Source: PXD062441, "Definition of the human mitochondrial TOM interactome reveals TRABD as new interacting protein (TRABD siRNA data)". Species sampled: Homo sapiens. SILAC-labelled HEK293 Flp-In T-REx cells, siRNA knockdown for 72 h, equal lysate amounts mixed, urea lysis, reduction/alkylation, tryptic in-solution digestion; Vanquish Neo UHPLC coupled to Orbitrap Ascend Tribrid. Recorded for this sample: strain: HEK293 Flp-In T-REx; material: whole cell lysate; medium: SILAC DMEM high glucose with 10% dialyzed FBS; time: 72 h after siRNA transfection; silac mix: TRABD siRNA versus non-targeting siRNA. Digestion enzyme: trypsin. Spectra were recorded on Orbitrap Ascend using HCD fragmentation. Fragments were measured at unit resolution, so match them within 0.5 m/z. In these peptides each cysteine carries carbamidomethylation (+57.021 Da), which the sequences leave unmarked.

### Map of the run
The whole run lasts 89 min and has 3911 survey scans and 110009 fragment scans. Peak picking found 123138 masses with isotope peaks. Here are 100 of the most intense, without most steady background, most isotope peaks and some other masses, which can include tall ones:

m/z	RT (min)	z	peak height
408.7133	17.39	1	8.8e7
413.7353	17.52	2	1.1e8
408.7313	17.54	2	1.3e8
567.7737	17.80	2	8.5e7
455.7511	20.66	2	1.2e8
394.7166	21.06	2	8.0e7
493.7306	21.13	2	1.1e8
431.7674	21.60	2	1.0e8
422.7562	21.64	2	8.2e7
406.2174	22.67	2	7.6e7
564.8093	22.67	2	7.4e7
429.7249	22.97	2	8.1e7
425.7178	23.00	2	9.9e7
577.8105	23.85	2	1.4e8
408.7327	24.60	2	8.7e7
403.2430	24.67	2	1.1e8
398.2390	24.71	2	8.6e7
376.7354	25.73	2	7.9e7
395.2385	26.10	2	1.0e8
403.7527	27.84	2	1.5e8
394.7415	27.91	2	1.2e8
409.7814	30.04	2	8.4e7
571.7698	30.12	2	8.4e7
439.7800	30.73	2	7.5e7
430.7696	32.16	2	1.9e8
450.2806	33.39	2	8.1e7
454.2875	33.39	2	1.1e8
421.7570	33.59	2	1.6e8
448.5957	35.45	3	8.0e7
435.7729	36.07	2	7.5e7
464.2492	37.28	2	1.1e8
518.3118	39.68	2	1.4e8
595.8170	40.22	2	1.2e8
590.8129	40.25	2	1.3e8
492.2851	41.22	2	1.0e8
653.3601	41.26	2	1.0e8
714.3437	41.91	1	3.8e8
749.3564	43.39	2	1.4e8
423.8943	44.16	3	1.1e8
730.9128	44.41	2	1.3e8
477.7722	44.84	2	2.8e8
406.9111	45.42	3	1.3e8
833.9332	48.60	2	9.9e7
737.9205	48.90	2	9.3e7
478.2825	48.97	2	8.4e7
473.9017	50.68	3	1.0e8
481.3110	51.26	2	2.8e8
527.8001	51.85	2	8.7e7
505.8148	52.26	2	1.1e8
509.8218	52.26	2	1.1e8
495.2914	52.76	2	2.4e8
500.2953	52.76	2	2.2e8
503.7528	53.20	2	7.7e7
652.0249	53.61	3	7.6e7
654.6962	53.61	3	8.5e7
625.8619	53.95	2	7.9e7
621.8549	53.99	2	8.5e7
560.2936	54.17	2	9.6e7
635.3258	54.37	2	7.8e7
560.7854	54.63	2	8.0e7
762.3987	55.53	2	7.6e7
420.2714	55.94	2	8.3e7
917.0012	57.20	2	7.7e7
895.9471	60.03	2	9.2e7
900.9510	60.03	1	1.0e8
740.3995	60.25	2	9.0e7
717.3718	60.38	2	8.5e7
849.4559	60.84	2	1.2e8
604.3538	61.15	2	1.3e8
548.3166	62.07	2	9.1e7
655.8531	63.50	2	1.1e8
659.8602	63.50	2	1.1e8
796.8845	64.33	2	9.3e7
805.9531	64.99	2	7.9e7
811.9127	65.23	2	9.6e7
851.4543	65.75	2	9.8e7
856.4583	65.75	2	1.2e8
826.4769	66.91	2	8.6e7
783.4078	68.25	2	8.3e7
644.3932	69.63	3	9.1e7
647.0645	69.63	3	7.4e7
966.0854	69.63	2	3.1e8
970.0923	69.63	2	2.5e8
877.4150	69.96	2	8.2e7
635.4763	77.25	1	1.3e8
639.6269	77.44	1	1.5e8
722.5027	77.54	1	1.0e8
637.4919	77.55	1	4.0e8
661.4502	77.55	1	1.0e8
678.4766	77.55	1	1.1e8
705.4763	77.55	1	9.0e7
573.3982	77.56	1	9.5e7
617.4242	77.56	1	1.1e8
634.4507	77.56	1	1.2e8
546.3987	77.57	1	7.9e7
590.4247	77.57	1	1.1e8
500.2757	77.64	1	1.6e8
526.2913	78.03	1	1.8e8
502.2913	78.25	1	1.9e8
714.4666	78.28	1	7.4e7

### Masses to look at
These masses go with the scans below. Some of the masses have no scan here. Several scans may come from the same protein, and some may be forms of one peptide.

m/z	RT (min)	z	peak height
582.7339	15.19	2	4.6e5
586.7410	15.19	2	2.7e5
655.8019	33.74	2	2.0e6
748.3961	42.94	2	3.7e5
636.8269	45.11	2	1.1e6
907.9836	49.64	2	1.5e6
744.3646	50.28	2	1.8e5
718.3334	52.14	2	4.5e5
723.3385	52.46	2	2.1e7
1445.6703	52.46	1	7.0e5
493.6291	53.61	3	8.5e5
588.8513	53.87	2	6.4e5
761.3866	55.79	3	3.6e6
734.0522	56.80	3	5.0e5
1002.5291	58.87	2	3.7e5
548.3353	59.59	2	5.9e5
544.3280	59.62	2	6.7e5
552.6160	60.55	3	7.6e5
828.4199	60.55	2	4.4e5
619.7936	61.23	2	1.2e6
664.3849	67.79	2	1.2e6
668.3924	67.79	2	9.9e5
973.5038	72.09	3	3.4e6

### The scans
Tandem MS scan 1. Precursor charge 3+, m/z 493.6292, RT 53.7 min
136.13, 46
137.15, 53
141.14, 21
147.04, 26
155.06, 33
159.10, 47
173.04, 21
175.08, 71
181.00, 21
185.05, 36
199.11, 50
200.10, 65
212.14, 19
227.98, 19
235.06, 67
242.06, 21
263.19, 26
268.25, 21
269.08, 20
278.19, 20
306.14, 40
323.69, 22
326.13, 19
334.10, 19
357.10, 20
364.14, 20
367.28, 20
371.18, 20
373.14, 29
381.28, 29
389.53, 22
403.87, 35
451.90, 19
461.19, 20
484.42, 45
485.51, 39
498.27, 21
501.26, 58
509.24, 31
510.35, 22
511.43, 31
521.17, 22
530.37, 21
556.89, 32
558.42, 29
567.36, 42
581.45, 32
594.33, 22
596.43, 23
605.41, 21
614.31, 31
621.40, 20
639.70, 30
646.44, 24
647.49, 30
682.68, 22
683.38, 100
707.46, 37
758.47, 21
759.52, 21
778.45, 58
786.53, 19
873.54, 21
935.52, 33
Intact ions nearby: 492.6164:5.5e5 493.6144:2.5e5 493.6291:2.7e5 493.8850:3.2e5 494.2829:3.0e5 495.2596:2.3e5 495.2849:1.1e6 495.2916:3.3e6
Fragment matches:
155.06,y1
268.25,y2
367.28,y3
509.24,y5
646.44,y6
323.69,y6++
759.52,y7
558.42,y10++
364.14,b3
461.19,b4
621.40,b5
521.17,b9++
556.89,b10++
137.15,y1-H2O
Peptide: HLLPCVIHAAVLK[Label:13C(6)15N(2)] - 99%
Source protein: Rab3 GTPase-activating protein catalytic subunit (RAB3GAP1, Q15042)

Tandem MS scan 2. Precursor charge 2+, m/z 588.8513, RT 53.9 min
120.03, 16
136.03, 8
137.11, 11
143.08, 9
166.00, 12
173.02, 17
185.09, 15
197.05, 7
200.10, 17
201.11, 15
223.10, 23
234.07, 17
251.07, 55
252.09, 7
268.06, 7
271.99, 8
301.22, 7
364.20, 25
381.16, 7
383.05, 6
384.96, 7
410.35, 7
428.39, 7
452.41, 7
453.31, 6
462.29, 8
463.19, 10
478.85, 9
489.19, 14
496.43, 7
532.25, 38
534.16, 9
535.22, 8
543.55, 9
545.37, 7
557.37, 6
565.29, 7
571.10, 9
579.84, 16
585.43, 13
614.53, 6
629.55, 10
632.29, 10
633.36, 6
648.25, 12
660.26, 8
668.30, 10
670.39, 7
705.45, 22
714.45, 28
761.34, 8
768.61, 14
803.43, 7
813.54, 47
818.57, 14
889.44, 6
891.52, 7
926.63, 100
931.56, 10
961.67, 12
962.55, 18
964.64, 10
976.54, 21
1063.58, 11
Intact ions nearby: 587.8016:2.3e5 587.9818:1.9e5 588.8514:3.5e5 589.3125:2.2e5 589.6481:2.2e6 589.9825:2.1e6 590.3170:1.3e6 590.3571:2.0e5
Fragment matches:
185.09,y1
271.99,y2
585.43,y5
714.45,y6
813.54,y7
926.63,y8
1063.58,y9
532.25,y9++
251.07,b2
364.20,b3
463.19,b4
223.10,a2
579.84,precursor-H2O++
Peptide: LHLVESLLSR[Label:13C(6)15N(4)] - 99%
Source protein: Proteasome adapter and scaffold protein ECM29 (ECPAS, Q5VYK3)

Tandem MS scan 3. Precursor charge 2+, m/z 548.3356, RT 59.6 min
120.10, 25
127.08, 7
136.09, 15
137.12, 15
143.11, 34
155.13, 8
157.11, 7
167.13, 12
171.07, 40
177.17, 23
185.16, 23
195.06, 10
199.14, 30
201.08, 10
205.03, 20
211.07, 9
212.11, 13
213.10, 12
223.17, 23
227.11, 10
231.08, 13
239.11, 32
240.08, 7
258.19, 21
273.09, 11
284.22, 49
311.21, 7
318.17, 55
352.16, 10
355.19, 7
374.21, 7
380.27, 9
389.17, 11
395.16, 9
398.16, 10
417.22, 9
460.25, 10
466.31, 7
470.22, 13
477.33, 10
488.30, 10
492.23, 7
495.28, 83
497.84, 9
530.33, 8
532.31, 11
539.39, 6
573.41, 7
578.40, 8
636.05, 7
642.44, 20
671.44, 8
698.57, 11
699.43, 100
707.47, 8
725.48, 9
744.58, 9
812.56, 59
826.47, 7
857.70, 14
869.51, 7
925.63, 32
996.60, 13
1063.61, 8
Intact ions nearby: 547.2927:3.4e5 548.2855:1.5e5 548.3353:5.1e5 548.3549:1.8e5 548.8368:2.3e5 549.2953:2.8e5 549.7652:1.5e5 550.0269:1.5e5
Fragment matches:
155.13,y1
212.11,y2
311.21,y3
398.16,y4
495.28,y5
642.44,y6
699.43,y7
812.56,y8
925.63,y9
996.60,y10
171.07,b2
284.22,b3
698.57,b7
137.12,y1-H2O
477.33,y5-H2O
143.11,a2
573.41,a6
380.27,y4-H2O or b4-NH3
539.39,precursor-H2O++
120.10,imm F
Peptide: VALIGFPSVGK[Label:13C(6)15N(2)] - 99%
Source protein: Developmentally-regulated GTP-binding protein 2 (DRG2, P55039)

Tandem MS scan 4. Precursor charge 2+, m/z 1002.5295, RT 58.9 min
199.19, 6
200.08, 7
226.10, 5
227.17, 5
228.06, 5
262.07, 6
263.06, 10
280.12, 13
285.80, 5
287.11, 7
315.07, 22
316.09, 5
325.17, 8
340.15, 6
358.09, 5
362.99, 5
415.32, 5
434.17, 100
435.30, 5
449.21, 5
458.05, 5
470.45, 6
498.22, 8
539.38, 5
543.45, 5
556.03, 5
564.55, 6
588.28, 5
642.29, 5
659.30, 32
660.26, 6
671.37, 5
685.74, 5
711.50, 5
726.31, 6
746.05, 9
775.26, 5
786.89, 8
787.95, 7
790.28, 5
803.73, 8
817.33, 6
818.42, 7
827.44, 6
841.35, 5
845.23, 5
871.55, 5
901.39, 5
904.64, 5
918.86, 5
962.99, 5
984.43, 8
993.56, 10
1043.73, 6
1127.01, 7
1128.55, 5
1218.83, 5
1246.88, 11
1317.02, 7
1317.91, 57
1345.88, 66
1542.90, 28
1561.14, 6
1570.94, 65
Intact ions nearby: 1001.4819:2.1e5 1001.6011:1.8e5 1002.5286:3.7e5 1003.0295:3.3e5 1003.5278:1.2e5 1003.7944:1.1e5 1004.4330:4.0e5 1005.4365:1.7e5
Fragment matches:
434.17,y4
659.30,y6
845.23,y8
818.42,b7
1246.88,b12
1345.88,b13
1570.94,b15
642.29,y6-NH3
827.44,y8-H2O
1218.83,a12
1317.91,a13
1542.90,a15
263.06,b2-NH3 or y2-NH3
280.12,y2 or b2
993.56,precursor-H2O++
435.30,y4 isotope
660.26,y6 isotope
Peptide: LR[Label:13C(6)15N(4)]PLLSQLGGNSVPQPGCT - 85%
Source protein: Rho guanine nucleotide exchange factor 1 (ARHGEF1, Q92888)

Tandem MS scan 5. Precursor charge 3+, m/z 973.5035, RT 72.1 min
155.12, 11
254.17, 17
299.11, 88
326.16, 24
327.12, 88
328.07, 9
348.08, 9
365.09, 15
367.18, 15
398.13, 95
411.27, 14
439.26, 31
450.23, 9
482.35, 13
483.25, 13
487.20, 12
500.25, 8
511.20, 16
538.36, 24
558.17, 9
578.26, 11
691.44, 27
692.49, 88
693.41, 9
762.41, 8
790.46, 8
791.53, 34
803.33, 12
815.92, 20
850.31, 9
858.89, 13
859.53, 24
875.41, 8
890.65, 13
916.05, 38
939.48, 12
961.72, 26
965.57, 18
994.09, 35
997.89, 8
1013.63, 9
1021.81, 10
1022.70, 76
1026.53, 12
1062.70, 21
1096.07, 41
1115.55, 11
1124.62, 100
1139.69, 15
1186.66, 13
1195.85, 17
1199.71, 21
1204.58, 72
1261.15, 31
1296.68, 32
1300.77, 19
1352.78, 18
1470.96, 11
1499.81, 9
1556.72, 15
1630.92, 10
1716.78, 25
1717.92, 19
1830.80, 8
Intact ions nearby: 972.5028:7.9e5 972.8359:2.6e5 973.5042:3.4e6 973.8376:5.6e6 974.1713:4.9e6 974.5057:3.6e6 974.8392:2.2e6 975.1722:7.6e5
Fragment matches:
155.12,y1
254.17,y2
367.18,y3
482.35,y4
692.49,y6
791.53,y7
890.65,y8
961.72,y9
1062.70,y10
1199.71,y11
1300.77,y12
1470.96,y14
1630.92,y15
815.92,y15++
859.53,y16++
916.05,y17++
965.57,y18++
994.09,y19++
1022.70,y20++
1096.07,y21++
1124.62,y22++
1204.58,y23++
1261.15,y24++
1296.68,y25++
327.12,b2
398.13,b3
511.20,b4
875.41,b7
1013.63,y20-H2O++
1195.85,y23-H2O++
299.11,a2
483.25,a4
693.41,y6 isotope
Peptide: YYALCGFGGVLSCGLTHTAVVPLDLVK[Label:13C(6)15N(2)] - 99%
Source protein: a variant or close relative of Solute carrier family 25 member 3 (SLC25A3, Q00325)

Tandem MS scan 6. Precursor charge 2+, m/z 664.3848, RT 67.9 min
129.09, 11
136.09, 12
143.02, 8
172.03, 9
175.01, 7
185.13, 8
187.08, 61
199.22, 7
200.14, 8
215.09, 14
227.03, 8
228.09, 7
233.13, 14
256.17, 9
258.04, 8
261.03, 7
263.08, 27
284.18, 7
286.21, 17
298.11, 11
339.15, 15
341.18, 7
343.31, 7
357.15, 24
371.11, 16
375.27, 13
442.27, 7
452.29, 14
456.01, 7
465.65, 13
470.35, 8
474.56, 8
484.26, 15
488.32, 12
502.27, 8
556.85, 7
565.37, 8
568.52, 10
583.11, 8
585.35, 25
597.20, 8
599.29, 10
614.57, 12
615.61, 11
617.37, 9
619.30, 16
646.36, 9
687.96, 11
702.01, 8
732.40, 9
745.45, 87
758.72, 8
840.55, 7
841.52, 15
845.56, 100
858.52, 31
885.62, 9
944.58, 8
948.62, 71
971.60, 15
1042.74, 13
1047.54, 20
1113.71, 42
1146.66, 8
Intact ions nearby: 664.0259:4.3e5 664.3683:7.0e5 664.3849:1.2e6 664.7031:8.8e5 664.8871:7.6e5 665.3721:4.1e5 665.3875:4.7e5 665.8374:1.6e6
Fragment matches:
375.27,y3
488.32,y4
745.45,y6
858.52,y7
971.60,y8
1042.74,y9
1113.71,y10
215.09,b2
286.21,b3
357.15,b4
470.35,b5
129.09,y1-H2O
841.52,y7-NH3
339.15,b4-H2O
452.29,b5-H2O
565.37,b6-H2O
187.08,a2
442.27,a5
Peptide: TIAALLPCLLDK - 99%
Source protein: Proteasome adapter and scaffold protein ECM29 (ECPAS, Q5VYK3)

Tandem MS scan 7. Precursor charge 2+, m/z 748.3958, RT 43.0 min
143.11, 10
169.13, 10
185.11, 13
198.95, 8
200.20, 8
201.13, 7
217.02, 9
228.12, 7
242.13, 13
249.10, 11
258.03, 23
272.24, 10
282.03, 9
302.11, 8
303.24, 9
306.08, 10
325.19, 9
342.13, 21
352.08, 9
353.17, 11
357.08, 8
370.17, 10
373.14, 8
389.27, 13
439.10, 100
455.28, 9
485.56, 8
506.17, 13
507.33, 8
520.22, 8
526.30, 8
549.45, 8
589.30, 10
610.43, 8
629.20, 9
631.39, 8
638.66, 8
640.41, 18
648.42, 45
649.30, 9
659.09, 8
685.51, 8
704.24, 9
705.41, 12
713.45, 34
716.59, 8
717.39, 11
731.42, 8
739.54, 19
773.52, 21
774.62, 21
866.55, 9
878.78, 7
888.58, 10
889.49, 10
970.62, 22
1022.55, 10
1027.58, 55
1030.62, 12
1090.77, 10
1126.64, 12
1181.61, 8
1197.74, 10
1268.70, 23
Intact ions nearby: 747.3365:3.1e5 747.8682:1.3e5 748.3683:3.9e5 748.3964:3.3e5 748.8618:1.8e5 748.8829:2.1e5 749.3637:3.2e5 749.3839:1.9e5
Fragment matches:
185.11,y1
242.13,y2
389.27,y3
713.45,y6
970.62,y8
1027.58,y9
1126.64,y10
1197.74,y11
1268.70,y12
228.12,b2
370.17,b4
526.30,b6
353.17,b4-NH3
200.20,a2
739.54,precursor-H2O++
Peptide: QVAAVGQEPQVFGR[Label:13C(6)15N(4)] - 99%
Source protein: Antigen peptide transporter 1 (TAP1, Q03518)

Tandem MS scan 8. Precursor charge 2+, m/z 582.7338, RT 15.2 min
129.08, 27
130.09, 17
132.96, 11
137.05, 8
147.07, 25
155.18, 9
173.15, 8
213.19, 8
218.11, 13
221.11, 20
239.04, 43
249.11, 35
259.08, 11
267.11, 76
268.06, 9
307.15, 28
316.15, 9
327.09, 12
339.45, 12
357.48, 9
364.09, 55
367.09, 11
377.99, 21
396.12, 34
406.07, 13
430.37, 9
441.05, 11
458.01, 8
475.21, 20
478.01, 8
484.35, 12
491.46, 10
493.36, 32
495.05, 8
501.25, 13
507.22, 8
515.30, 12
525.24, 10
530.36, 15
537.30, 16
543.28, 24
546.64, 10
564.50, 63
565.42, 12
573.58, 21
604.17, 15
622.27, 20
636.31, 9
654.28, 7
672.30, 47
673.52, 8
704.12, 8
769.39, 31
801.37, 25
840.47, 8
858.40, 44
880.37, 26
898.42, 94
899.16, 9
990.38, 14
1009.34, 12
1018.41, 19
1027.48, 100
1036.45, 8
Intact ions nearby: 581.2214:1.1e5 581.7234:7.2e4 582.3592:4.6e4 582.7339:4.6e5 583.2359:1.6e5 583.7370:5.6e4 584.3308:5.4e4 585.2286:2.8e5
Fragment matches:
147.07,y1
307.15,y2
364.09,y3
493.36,y4
622.27,y5
769.39,y6
898.42,y7
1027.48,y8
267.11,b2
396.12,b3
543.28,b4
672.30,b5
801.37,b6
858.40,b7
1018.41,b8
129.08,y1-H2O
475.21,y4-H2O
880.37,y7-H2O
249.11,b2-H2O
525.24,b4-H2O
654.28,b5-H2O
239.04,a2
515.30,a4
990.38,a8
Peptide: HEEFEEGCK - 99%
Source protein: Isoform 2 of Glyoxalase domain-containing protein 4 (GLOD4, Q9HC38-2) (or a close relative)

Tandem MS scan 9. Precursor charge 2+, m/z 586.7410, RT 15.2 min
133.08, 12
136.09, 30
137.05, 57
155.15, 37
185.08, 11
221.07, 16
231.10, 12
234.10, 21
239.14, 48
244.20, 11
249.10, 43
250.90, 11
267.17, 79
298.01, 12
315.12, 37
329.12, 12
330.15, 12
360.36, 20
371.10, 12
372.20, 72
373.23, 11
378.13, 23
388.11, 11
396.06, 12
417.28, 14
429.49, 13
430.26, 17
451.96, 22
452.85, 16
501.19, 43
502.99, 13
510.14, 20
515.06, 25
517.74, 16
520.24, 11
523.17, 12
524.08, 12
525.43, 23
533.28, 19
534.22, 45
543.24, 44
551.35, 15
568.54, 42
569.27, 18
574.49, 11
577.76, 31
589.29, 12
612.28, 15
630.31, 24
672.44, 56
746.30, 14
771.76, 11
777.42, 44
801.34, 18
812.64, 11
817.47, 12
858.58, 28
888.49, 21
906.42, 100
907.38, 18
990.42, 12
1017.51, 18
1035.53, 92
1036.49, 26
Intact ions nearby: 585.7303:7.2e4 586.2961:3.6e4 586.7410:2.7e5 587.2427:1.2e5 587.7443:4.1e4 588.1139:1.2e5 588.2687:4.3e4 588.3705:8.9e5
Compared with scan 8, this peptide measures about 8.01 Da heavier. Shared peaks include scan 8's b2, b3, b4, b5 and b6. Moved by the same mass: scan 8's y1 to 155.15, y2 to 315.12, y3 to 372.20, y4 to 501.19, y5 to 630.31.
Fragment matches:
155.15,y1
315.12,y2
372.20,y3
501.19,y4
630.31,y5
777.42,y6
906.42,y7
1035.53,y8
267.17,b2
396.06,b3
543.24,b4
672.44,b5
801.34,b6
612.28,y5-H2O
249.10,b2-H2O
378.13,b3-H2O
239.14,a2
990.42,a8
577.76,precursor-H2O++
373.23,y3 isotope
907.38,y7 isotope
1036.49,y8 isotope
Peptide: HEEFEEGCK[Label:13C(6)15N(2)] - 99%
Source protein: Isoform 2 of Glyoxalase domain-containing protein 4 (GLOD4, Q9HC38-2) (or a close relative)

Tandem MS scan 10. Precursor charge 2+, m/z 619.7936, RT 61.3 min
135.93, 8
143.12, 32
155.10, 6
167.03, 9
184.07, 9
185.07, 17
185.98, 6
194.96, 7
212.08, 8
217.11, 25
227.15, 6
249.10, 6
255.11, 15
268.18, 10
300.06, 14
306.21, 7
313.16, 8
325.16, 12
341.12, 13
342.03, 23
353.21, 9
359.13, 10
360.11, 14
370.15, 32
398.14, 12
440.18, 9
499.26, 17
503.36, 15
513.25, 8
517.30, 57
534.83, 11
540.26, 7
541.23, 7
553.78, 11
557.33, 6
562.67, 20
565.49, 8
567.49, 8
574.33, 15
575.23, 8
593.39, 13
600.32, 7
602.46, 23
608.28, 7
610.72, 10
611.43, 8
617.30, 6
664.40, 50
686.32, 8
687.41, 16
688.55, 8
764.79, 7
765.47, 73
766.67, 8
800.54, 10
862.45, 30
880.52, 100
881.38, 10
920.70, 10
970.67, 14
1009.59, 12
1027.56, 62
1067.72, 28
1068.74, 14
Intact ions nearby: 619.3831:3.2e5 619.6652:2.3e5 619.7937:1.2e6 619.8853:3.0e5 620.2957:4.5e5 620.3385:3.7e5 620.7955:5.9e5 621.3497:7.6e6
Fragment matches:
185.07,y1
313.16,y2
370.15,y3
517.30,y4
664.40,y5
765.47,y6
880.52,y7
1027.56,y8
212.08,b2
359.13,b3
353.21,y3-NH3
499.26,y4-H2O
862.45,y7-H2O
341.12,b3-H2O
557.33,b5-H2O
184.07,a2
610.72,precursor-H2O++
881.38,y7 isotope
Peptide: NPFDTFFGQR[Label:13C(6)15N(4)] - 99%
Source protein: DnaJ homolog subfamily B member 1 (DNAJB1, P25685)

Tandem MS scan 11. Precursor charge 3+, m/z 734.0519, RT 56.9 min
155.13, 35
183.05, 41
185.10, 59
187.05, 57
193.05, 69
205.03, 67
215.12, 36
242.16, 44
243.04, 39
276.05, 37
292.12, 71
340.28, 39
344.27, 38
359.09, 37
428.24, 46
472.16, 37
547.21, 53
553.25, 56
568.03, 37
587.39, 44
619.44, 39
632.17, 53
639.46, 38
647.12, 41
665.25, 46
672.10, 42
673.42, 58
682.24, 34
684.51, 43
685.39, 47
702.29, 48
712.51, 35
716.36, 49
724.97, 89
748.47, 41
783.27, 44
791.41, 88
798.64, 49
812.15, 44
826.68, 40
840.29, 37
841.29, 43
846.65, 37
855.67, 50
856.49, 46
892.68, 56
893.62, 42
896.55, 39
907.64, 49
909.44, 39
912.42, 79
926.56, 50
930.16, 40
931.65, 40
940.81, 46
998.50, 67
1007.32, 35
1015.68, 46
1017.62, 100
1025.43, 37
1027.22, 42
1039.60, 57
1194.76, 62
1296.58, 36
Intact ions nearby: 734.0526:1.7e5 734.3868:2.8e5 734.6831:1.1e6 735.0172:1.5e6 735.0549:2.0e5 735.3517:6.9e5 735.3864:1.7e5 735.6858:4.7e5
Fragment matches:
155.13,y1
673.42,y6
1017.62,y9
791.41,y14++
998.50,y18++
1027.22,y19++
205.03,b2
276.05,b3
619.44,b6
685.39,y12++ or y19+++
Peptide: FGATLEIVTDK[Label:13C(6)15N(2)]SQEGSQFVK[Label:13C(6)15N(2)] - 99%
Source protein: Eukaryotic peptide chain release factor subunit 1 (ETF1, P62495)

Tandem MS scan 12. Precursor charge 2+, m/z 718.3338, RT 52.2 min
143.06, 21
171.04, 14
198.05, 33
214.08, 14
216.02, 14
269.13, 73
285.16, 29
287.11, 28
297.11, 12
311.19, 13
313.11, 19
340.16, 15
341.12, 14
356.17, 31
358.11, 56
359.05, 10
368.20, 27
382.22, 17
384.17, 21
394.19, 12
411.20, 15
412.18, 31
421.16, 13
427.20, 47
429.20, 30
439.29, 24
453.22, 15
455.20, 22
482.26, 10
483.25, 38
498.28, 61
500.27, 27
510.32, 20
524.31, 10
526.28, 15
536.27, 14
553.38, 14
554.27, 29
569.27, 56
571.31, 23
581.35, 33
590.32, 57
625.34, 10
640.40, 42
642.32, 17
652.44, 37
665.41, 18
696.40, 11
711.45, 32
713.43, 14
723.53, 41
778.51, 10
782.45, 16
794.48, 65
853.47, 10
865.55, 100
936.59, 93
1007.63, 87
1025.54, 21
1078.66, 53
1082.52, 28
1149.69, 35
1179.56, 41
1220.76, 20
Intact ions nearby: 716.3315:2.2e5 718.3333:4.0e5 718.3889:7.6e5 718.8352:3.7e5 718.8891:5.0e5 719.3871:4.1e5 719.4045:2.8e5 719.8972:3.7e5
Fragment matches:
421.16,y3
536.27,y4
665.41,y5
778.51,y6
865.55,y7
1025.54,y8
1082.52,y9
1179.56,y10
590.32,y10++
143.06,b2
411.20,b5
571.31,b6
394.19,b5-NH3
554.27,b6-NH3
Peptide: AANPGCSLEDFVR - 99%
Source protein: Rab3 GTPase-activating protein catalytic subunit (RAB3GAP1, Q15042)

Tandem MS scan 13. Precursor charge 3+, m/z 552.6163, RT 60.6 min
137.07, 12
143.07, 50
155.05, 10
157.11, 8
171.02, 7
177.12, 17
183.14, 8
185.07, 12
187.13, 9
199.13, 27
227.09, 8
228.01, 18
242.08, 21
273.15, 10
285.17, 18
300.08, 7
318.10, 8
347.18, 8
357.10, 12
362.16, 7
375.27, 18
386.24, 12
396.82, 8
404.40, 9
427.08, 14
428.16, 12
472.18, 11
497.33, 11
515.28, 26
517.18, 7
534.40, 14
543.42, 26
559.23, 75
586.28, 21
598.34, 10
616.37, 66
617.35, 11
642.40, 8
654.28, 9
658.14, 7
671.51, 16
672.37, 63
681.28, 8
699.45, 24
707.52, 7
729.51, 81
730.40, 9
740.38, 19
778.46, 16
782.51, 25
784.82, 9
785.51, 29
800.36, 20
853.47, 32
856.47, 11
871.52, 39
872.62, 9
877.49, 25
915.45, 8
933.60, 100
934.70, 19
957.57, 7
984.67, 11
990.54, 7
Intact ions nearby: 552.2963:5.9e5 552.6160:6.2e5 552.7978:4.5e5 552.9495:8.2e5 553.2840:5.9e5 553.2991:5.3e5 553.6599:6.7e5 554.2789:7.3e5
Fragment matches:
155.05,y1
242.08,y2
357.10,y3
472.18,y4
559.23,y5
672.37,y6
785.51,y7
856.47,y8
957.57,y9
285.17,b2
143.07,b2++
386.24,b3
515.28,b4
586.28,b5
699.45,b6
800.36,b7
871.52,b8
984.67,b9
137.07,y1-H2O
654.28,y6-H2O
497.33,b4-H2O
681.28,b6-H2O
853.47,b8-H2O
872.62,b8 isotope
Peptide: FHTEALTALLSDDSK[Label:13C(6)15N(2)] - 99%
Source protein: Eukaryotic peptide chain release factor subunit 1 (ETF1, P62495)

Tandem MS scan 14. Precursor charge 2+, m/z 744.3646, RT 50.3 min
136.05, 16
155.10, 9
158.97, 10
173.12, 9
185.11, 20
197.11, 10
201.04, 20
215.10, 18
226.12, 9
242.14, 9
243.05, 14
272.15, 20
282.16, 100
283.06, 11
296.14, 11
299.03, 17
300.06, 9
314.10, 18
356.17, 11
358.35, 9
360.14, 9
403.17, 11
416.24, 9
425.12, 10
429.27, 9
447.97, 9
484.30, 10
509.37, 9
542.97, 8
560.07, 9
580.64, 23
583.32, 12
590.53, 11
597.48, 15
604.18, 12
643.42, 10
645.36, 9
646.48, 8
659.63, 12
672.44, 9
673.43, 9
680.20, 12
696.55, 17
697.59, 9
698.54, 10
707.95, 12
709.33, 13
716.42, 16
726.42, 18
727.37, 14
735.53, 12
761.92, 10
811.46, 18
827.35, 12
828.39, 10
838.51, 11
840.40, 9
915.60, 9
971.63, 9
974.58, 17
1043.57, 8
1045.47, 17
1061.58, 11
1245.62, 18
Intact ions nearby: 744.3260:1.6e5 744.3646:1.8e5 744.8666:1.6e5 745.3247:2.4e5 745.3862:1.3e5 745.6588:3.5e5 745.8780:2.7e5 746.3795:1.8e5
Fragment matches:
185.11,y1
282.16,y2
484.30,y4
597.48,y5
696.55,y6
811.46,y7
974.58,y8
1045.47,y9
1245.62,y11
243.05,b2
314.10,b3
296.14,b3-H2O
425.12,b4-H2O
215.10,a2
735.53,precursor-H2O++
136.05,imm Y
697.59,y6 isotope
Peptide: EIAEAYDVLSDPR[Label:13C(6)15N(4)] - 99%
Source protein: DnaJ homolog subfamily B member 1 (DNAJB1, P25685)

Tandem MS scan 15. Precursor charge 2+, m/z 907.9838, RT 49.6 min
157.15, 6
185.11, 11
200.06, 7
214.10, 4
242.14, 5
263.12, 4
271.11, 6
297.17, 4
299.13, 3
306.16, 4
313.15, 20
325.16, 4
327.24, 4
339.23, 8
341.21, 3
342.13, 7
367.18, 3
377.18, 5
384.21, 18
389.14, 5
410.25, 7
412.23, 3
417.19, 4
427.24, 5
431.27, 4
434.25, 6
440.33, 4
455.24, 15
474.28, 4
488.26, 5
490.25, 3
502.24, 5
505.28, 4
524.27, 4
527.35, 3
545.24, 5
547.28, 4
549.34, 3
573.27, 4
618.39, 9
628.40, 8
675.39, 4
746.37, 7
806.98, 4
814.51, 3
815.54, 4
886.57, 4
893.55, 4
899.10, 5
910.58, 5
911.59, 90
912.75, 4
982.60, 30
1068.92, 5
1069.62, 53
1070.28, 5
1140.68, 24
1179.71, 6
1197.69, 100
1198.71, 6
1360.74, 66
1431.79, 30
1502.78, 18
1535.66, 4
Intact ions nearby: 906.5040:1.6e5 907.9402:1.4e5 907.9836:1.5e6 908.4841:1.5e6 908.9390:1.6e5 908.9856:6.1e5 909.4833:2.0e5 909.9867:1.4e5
Fragment matches:
440.33,y4
527.35,y5
628.40,y6
814.51,y8
911.59,y9
982.60,y10
1069.62,y11
1140.68,y12
1197.69,y13
1360.74,y14
1431.79,y15
1502.78,y16
313.15,b3
384.21,b4
455.24,b5
618.39,b6
675.39,b7
746.37,b8
893.55,y9-H2O
1179.71,y13-H2O
367.18,b4-NH3
815.54,b9-H2O
886.57,b10-H2O
157.15,a2
427.24,a5
185.11,y1 or b2
899.10,precursor-H2O++
912.75,y9 isotope
1198.71,y13 isotope
Peptide: ALQAAYGASAPSVTSAALR[Label:13C(6)15N(4)] - 99%
Source protein: Aflatoxin B1 aldehyde reductase member 2 (AKR7A2, O43488)

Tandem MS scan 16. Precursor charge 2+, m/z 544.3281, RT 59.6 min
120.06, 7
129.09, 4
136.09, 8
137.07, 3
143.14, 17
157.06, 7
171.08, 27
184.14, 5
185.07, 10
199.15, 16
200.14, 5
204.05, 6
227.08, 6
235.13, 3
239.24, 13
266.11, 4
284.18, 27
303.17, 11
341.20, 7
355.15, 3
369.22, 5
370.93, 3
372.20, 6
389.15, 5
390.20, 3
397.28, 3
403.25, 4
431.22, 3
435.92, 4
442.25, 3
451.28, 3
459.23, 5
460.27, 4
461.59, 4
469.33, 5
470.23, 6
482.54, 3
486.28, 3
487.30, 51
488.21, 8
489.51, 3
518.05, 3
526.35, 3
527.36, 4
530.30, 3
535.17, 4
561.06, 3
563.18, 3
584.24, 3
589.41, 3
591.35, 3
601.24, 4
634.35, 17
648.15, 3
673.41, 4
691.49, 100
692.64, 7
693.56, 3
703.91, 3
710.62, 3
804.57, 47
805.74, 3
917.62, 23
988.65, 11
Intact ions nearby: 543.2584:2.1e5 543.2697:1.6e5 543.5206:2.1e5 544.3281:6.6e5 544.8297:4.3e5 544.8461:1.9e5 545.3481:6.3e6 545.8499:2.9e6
Compared with scan 3, the neutral mass is about 8.02 Da lighter. The peaks in common include that scan's b2 and b3. Moved by the same mass: that scan's y2 to 204.05, y3 to 303.17, y5 to 487.30, y6 to 634.35, y7 to 691.49.
Fragment matches:
204.05,y2
303.17,y3
487.30,y5
634.35,y6
691.49,y7
804.57,y8
917.62,y9
988.65,y10
171.08,b2
284.18,b3
397.28,b4
601.24,b6
129.09,y1-H2O
372.20,y4-H2O
469.33,y5-H2O
470.23,y5-NH3
673.41,y7-H2O
266.11,b3-H2O
143.14,a2
369.22,a4
120.06,imm F
488.21,y5 isotope
692.64,y7 isotope
805.74,y8 isotope
Peptide: VALIGFPSVGK - 99%
Source protein: Developmentally-regulated GTP-binding protein 2 (DRG2, P55039)

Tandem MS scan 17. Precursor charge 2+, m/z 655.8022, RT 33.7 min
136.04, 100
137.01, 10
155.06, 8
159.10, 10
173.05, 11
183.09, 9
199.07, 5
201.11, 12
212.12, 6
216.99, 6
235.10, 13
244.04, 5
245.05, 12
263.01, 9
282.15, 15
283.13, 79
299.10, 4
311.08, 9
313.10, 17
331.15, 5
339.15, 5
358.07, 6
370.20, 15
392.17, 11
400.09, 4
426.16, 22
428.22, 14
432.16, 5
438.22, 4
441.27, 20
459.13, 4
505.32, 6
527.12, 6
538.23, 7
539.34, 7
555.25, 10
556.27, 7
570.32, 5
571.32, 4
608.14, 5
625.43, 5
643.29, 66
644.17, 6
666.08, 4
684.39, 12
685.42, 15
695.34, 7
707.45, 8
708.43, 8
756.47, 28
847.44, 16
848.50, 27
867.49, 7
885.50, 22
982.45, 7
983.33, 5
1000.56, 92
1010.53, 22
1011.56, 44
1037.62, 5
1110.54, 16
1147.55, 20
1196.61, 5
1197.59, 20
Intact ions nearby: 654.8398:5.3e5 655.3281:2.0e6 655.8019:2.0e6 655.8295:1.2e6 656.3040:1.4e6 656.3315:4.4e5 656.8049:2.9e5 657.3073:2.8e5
Fragment matches:
155.06,y1
212.12,y2
428.22,y4
643.29,y6
756.47,y7
885.50,y8
1000.56,y9
1147.55,y10
311.08,b2
426.16,b3
555.25,b4
539.34,y5-NH3
625.43,y6-H2O
867.49,y8-H2O
982.45,y9-H2O
283.13,a2
313.10,y3 or y6-H2O++
644.17,y6 isotope
983.33,y9-H2O isotope
Peptide: YFDEISQDTGK[Label:13C(6)15N(2)] - 99%
Source protein: Eukaryotic peptide chain release factor subunit 1 (ETF1, P62495)

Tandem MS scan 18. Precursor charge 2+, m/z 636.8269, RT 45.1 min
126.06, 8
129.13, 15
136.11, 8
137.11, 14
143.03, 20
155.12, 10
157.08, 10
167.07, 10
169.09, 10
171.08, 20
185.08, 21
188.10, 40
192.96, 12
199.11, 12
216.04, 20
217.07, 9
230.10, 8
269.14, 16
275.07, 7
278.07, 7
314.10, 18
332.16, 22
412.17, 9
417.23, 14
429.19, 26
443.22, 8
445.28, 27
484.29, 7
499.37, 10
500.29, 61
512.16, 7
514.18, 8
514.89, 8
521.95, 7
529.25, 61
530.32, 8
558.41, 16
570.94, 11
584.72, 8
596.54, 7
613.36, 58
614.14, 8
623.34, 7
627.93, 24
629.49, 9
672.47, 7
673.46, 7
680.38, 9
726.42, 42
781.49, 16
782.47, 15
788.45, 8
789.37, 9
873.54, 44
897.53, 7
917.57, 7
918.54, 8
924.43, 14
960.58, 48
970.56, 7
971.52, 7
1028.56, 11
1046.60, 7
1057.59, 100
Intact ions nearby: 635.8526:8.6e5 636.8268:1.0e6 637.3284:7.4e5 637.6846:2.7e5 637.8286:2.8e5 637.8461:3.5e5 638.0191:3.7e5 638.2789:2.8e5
Fragment matches:
155.12,y1
269.14,y2
429.19,y3
500.29,y4
613.36,y5
726.42,y6
873.54,y7
960.58,y8
1057.59,y9
216.04,b2
137.11,y1-H2O
412.17,y3-NH3
199.11,b2-NH3
188.10,a2
529.25,b5-H2O or y9++
627.93,precursor-H2O++
Peptide: NTPSFLIACNK[Label:13C(6)15N(2)] - 99%
Source protein: Signal recognition particle receptor subunit beta (SRPRB, Q9Y5M8)

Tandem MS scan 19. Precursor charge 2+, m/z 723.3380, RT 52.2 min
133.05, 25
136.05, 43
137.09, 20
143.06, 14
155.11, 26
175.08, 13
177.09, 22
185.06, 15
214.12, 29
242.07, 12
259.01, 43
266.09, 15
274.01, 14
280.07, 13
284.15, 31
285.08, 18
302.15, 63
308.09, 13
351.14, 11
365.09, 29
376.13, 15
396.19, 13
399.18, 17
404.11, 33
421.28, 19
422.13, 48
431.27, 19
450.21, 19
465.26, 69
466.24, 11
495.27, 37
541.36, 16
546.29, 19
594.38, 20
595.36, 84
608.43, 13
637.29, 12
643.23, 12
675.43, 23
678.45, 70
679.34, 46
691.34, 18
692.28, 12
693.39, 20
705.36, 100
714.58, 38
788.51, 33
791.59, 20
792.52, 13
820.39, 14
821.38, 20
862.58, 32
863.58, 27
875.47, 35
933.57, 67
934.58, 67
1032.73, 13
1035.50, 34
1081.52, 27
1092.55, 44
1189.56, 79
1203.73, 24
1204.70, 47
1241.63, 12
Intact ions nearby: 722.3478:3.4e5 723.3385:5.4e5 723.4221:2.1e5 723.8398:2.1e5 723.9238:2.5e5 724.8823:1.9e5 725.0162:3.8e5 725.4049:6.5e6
Compared with scan 12, the neutral mass is about 10.01 Da heavier. Recurring here: that scan's b2. Moved by the same mass: scan 12's y3 to 431.27, y4 to 546.29, y5 to 675.43, y6 to 788.51, y7 to 875.47.
Fragment matches:
185.06,y1
284.15,y2
431.27,y3
546.29,y4
675.43,y5
788.51,y6
875.47,y7
1035.50,y8
1092.55,y9
1189.56,y10
595.36,y10++
143.06,b2
714.58,precursor-H2O++
Peptide: AANPGCSLEDFVR[Label:13C(6)15N(4)] - 99%
Source protein: Rab3 GTPase-activating protein catalytic subunit (RAB3GAP1, Q15042)

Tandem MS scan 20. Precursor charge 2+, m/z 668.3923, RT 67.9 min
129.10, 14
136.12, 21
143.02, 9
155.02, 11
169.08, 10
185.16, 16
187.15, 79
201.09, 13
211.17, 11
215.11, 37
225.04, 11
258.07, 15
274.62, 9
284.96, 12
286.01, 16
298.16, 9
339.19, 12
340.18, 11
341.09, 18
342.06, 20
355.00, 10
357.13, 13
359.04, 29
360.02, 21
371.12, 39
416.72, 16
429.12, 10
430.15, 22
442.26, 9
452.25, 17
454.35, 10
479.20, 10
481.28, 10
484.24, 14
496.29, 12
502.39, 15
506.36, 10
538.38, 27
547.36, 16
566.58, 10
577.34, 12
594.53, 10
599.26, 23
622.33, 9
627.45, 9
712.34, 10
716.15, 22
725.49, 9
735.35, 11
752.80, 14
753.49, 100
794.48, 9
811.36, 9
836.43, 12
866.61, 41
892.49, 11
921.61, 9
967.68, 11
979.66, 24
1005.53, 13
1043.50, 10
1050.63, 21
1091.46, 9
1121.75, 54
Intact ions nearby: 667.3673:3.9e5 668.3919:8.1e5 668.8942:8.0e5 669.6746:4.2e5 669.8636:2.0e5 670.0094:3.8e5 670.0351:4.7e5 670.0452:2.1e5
Relative to scan 6, this peptide measures about 8.01 Da heavier. Shared peaks include that scan's b2 and b4. Moved by the same mass: that scan's y4 to 496.29, y6 to 753.49, y7 to 866.61, y8 to 979.66, y9 to 1050.63.
Fragment matches:
155.02,y1
496.29,y4
753.49,y6
866.61,y7
979.66,y8
1050.63,y9
1121.75,y10
215.11,b2
357.13,b4
339.19,b4-H2O
452.25,b5-H2O
187.15,a2
Peptide: TIAALLPCLLDK[Label:13C(6)15N(2)] - 99%
Source protein: Proteasome adapter and scaffold protein ECM29 (ECPAS, Q5VYK3)

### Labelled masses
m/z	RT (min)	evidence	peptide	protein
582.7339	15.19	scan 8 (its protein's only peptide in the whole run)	HEEFEEGCK	GLOD4 (or a close relative) (rests on one peptide)
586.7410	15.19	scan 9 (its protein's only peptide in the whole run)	HEEFEEGCK[Label:13C(6)15N(2)]	GLOD4 (or a close relative) (rests on one peptide)
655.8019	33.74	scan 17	YFDEISQDTGK[Label:13C(6)15N(2)]	ETF1
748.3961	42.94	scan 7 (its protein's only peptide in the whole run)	QVAAVGQEPQVFGR[Label:13C(6)15N(4)]	TAP1 (rests on one peptide)
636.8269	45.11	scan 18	NTPSFLIACNK[Label:13C(6)15N(2)]	SRPRB
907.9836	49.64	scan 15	ALQAAYGASAPSVTSAALR[Label:13C(6)15N(4)]	AKR7A2
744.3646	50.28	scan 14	EIAEAYDVLSDPR[Label:13C(6)15N(4)]	DNAJB1
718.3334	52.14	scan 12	AANPGCSLEDFVR	RAB3GAP1
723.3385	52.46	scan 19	AANPGCSLEDFVR[Label:13C(6)15N(4)]	RAB3GAP1
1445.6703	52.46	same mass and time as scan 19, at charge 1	AANPGCSLEDFVR[Label:13C(6)15N(4)]	RAB3GAP1
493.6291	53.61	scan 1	HLLPCVIHAAVLK[Label:13C(6)15N(2)]	RAB3GAP1
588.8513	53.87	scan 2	LHLVESLLSR[Label:13C(6)15N(4)]	ECPAS
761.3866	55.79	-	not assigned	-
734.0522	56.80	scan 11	FGATLEIVTDK[Label:13C(6)15N(2)]SQEGSQFVK[Label:13C(6)15N(2)]	ETF1
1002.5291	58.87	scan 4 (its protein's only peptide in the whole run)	LR[Label:13C(6)15N(4)]PLLSQLGGNSVPQPGCT	ARHGEF1 (rests on one peptide)
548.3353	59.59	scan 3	VALIGFPSVGK[Label:13C(6)15N(2)]	DRG2
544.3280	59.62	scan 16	VALIGFPSVGK	DRG2
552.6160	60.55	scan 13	FHTEALTALLSDDSK[Label:13C(6)15N(2)]	ETF1
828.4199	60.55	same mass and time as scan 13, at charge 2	FHTEALTALLSDDSK[Label:13C(6)15N(2)]	ETF1
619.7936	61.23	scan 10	NPFDTFFGQR[Label:13C(6)15N(4)]	DNAJB1
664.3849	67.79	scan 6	TIAALLPCLLDK	ECPAS
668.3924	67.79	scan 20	TIAALLPCLLDK[Label:13C(6)15N(2)]	ECPAS
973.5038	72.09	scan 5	YYALCGFGGVLSCGLTHTAVVPLDLVK[Label:13C(6)15N(2)]	a variant or close relative of SLC25A3

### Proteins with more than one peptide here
- Scans 1, 12 and 19: 2 peptides of Rab3 GTPase-activating protein catalytic subunit (RAB3GAP1, Q15042). These scans cover residues 688-700 and 779-791 of its 981 residues.
- Scans 2, 6 and 20: 2 peptides of Proteasome adapter and scaffold protein ECM29 (ECPAS, Q5VYK3). These scans cover residues 838-847 and 1250-1261 of its 1845 residues.
- Scans 10 and 14: 2 peptides of DnaJ homolog subfamily B member 1 (DNAJB1, P25685). These scans cover residues 47-59 and 110-119 of its 340 residues.
- Scans 11, 13 and 17: 3 peptides of Eukaryotic peptide chain release factor subunit 1 (ETF1, P62495). These scans cover residues 131-145, 290-300 and 385-404 of its 437 residues.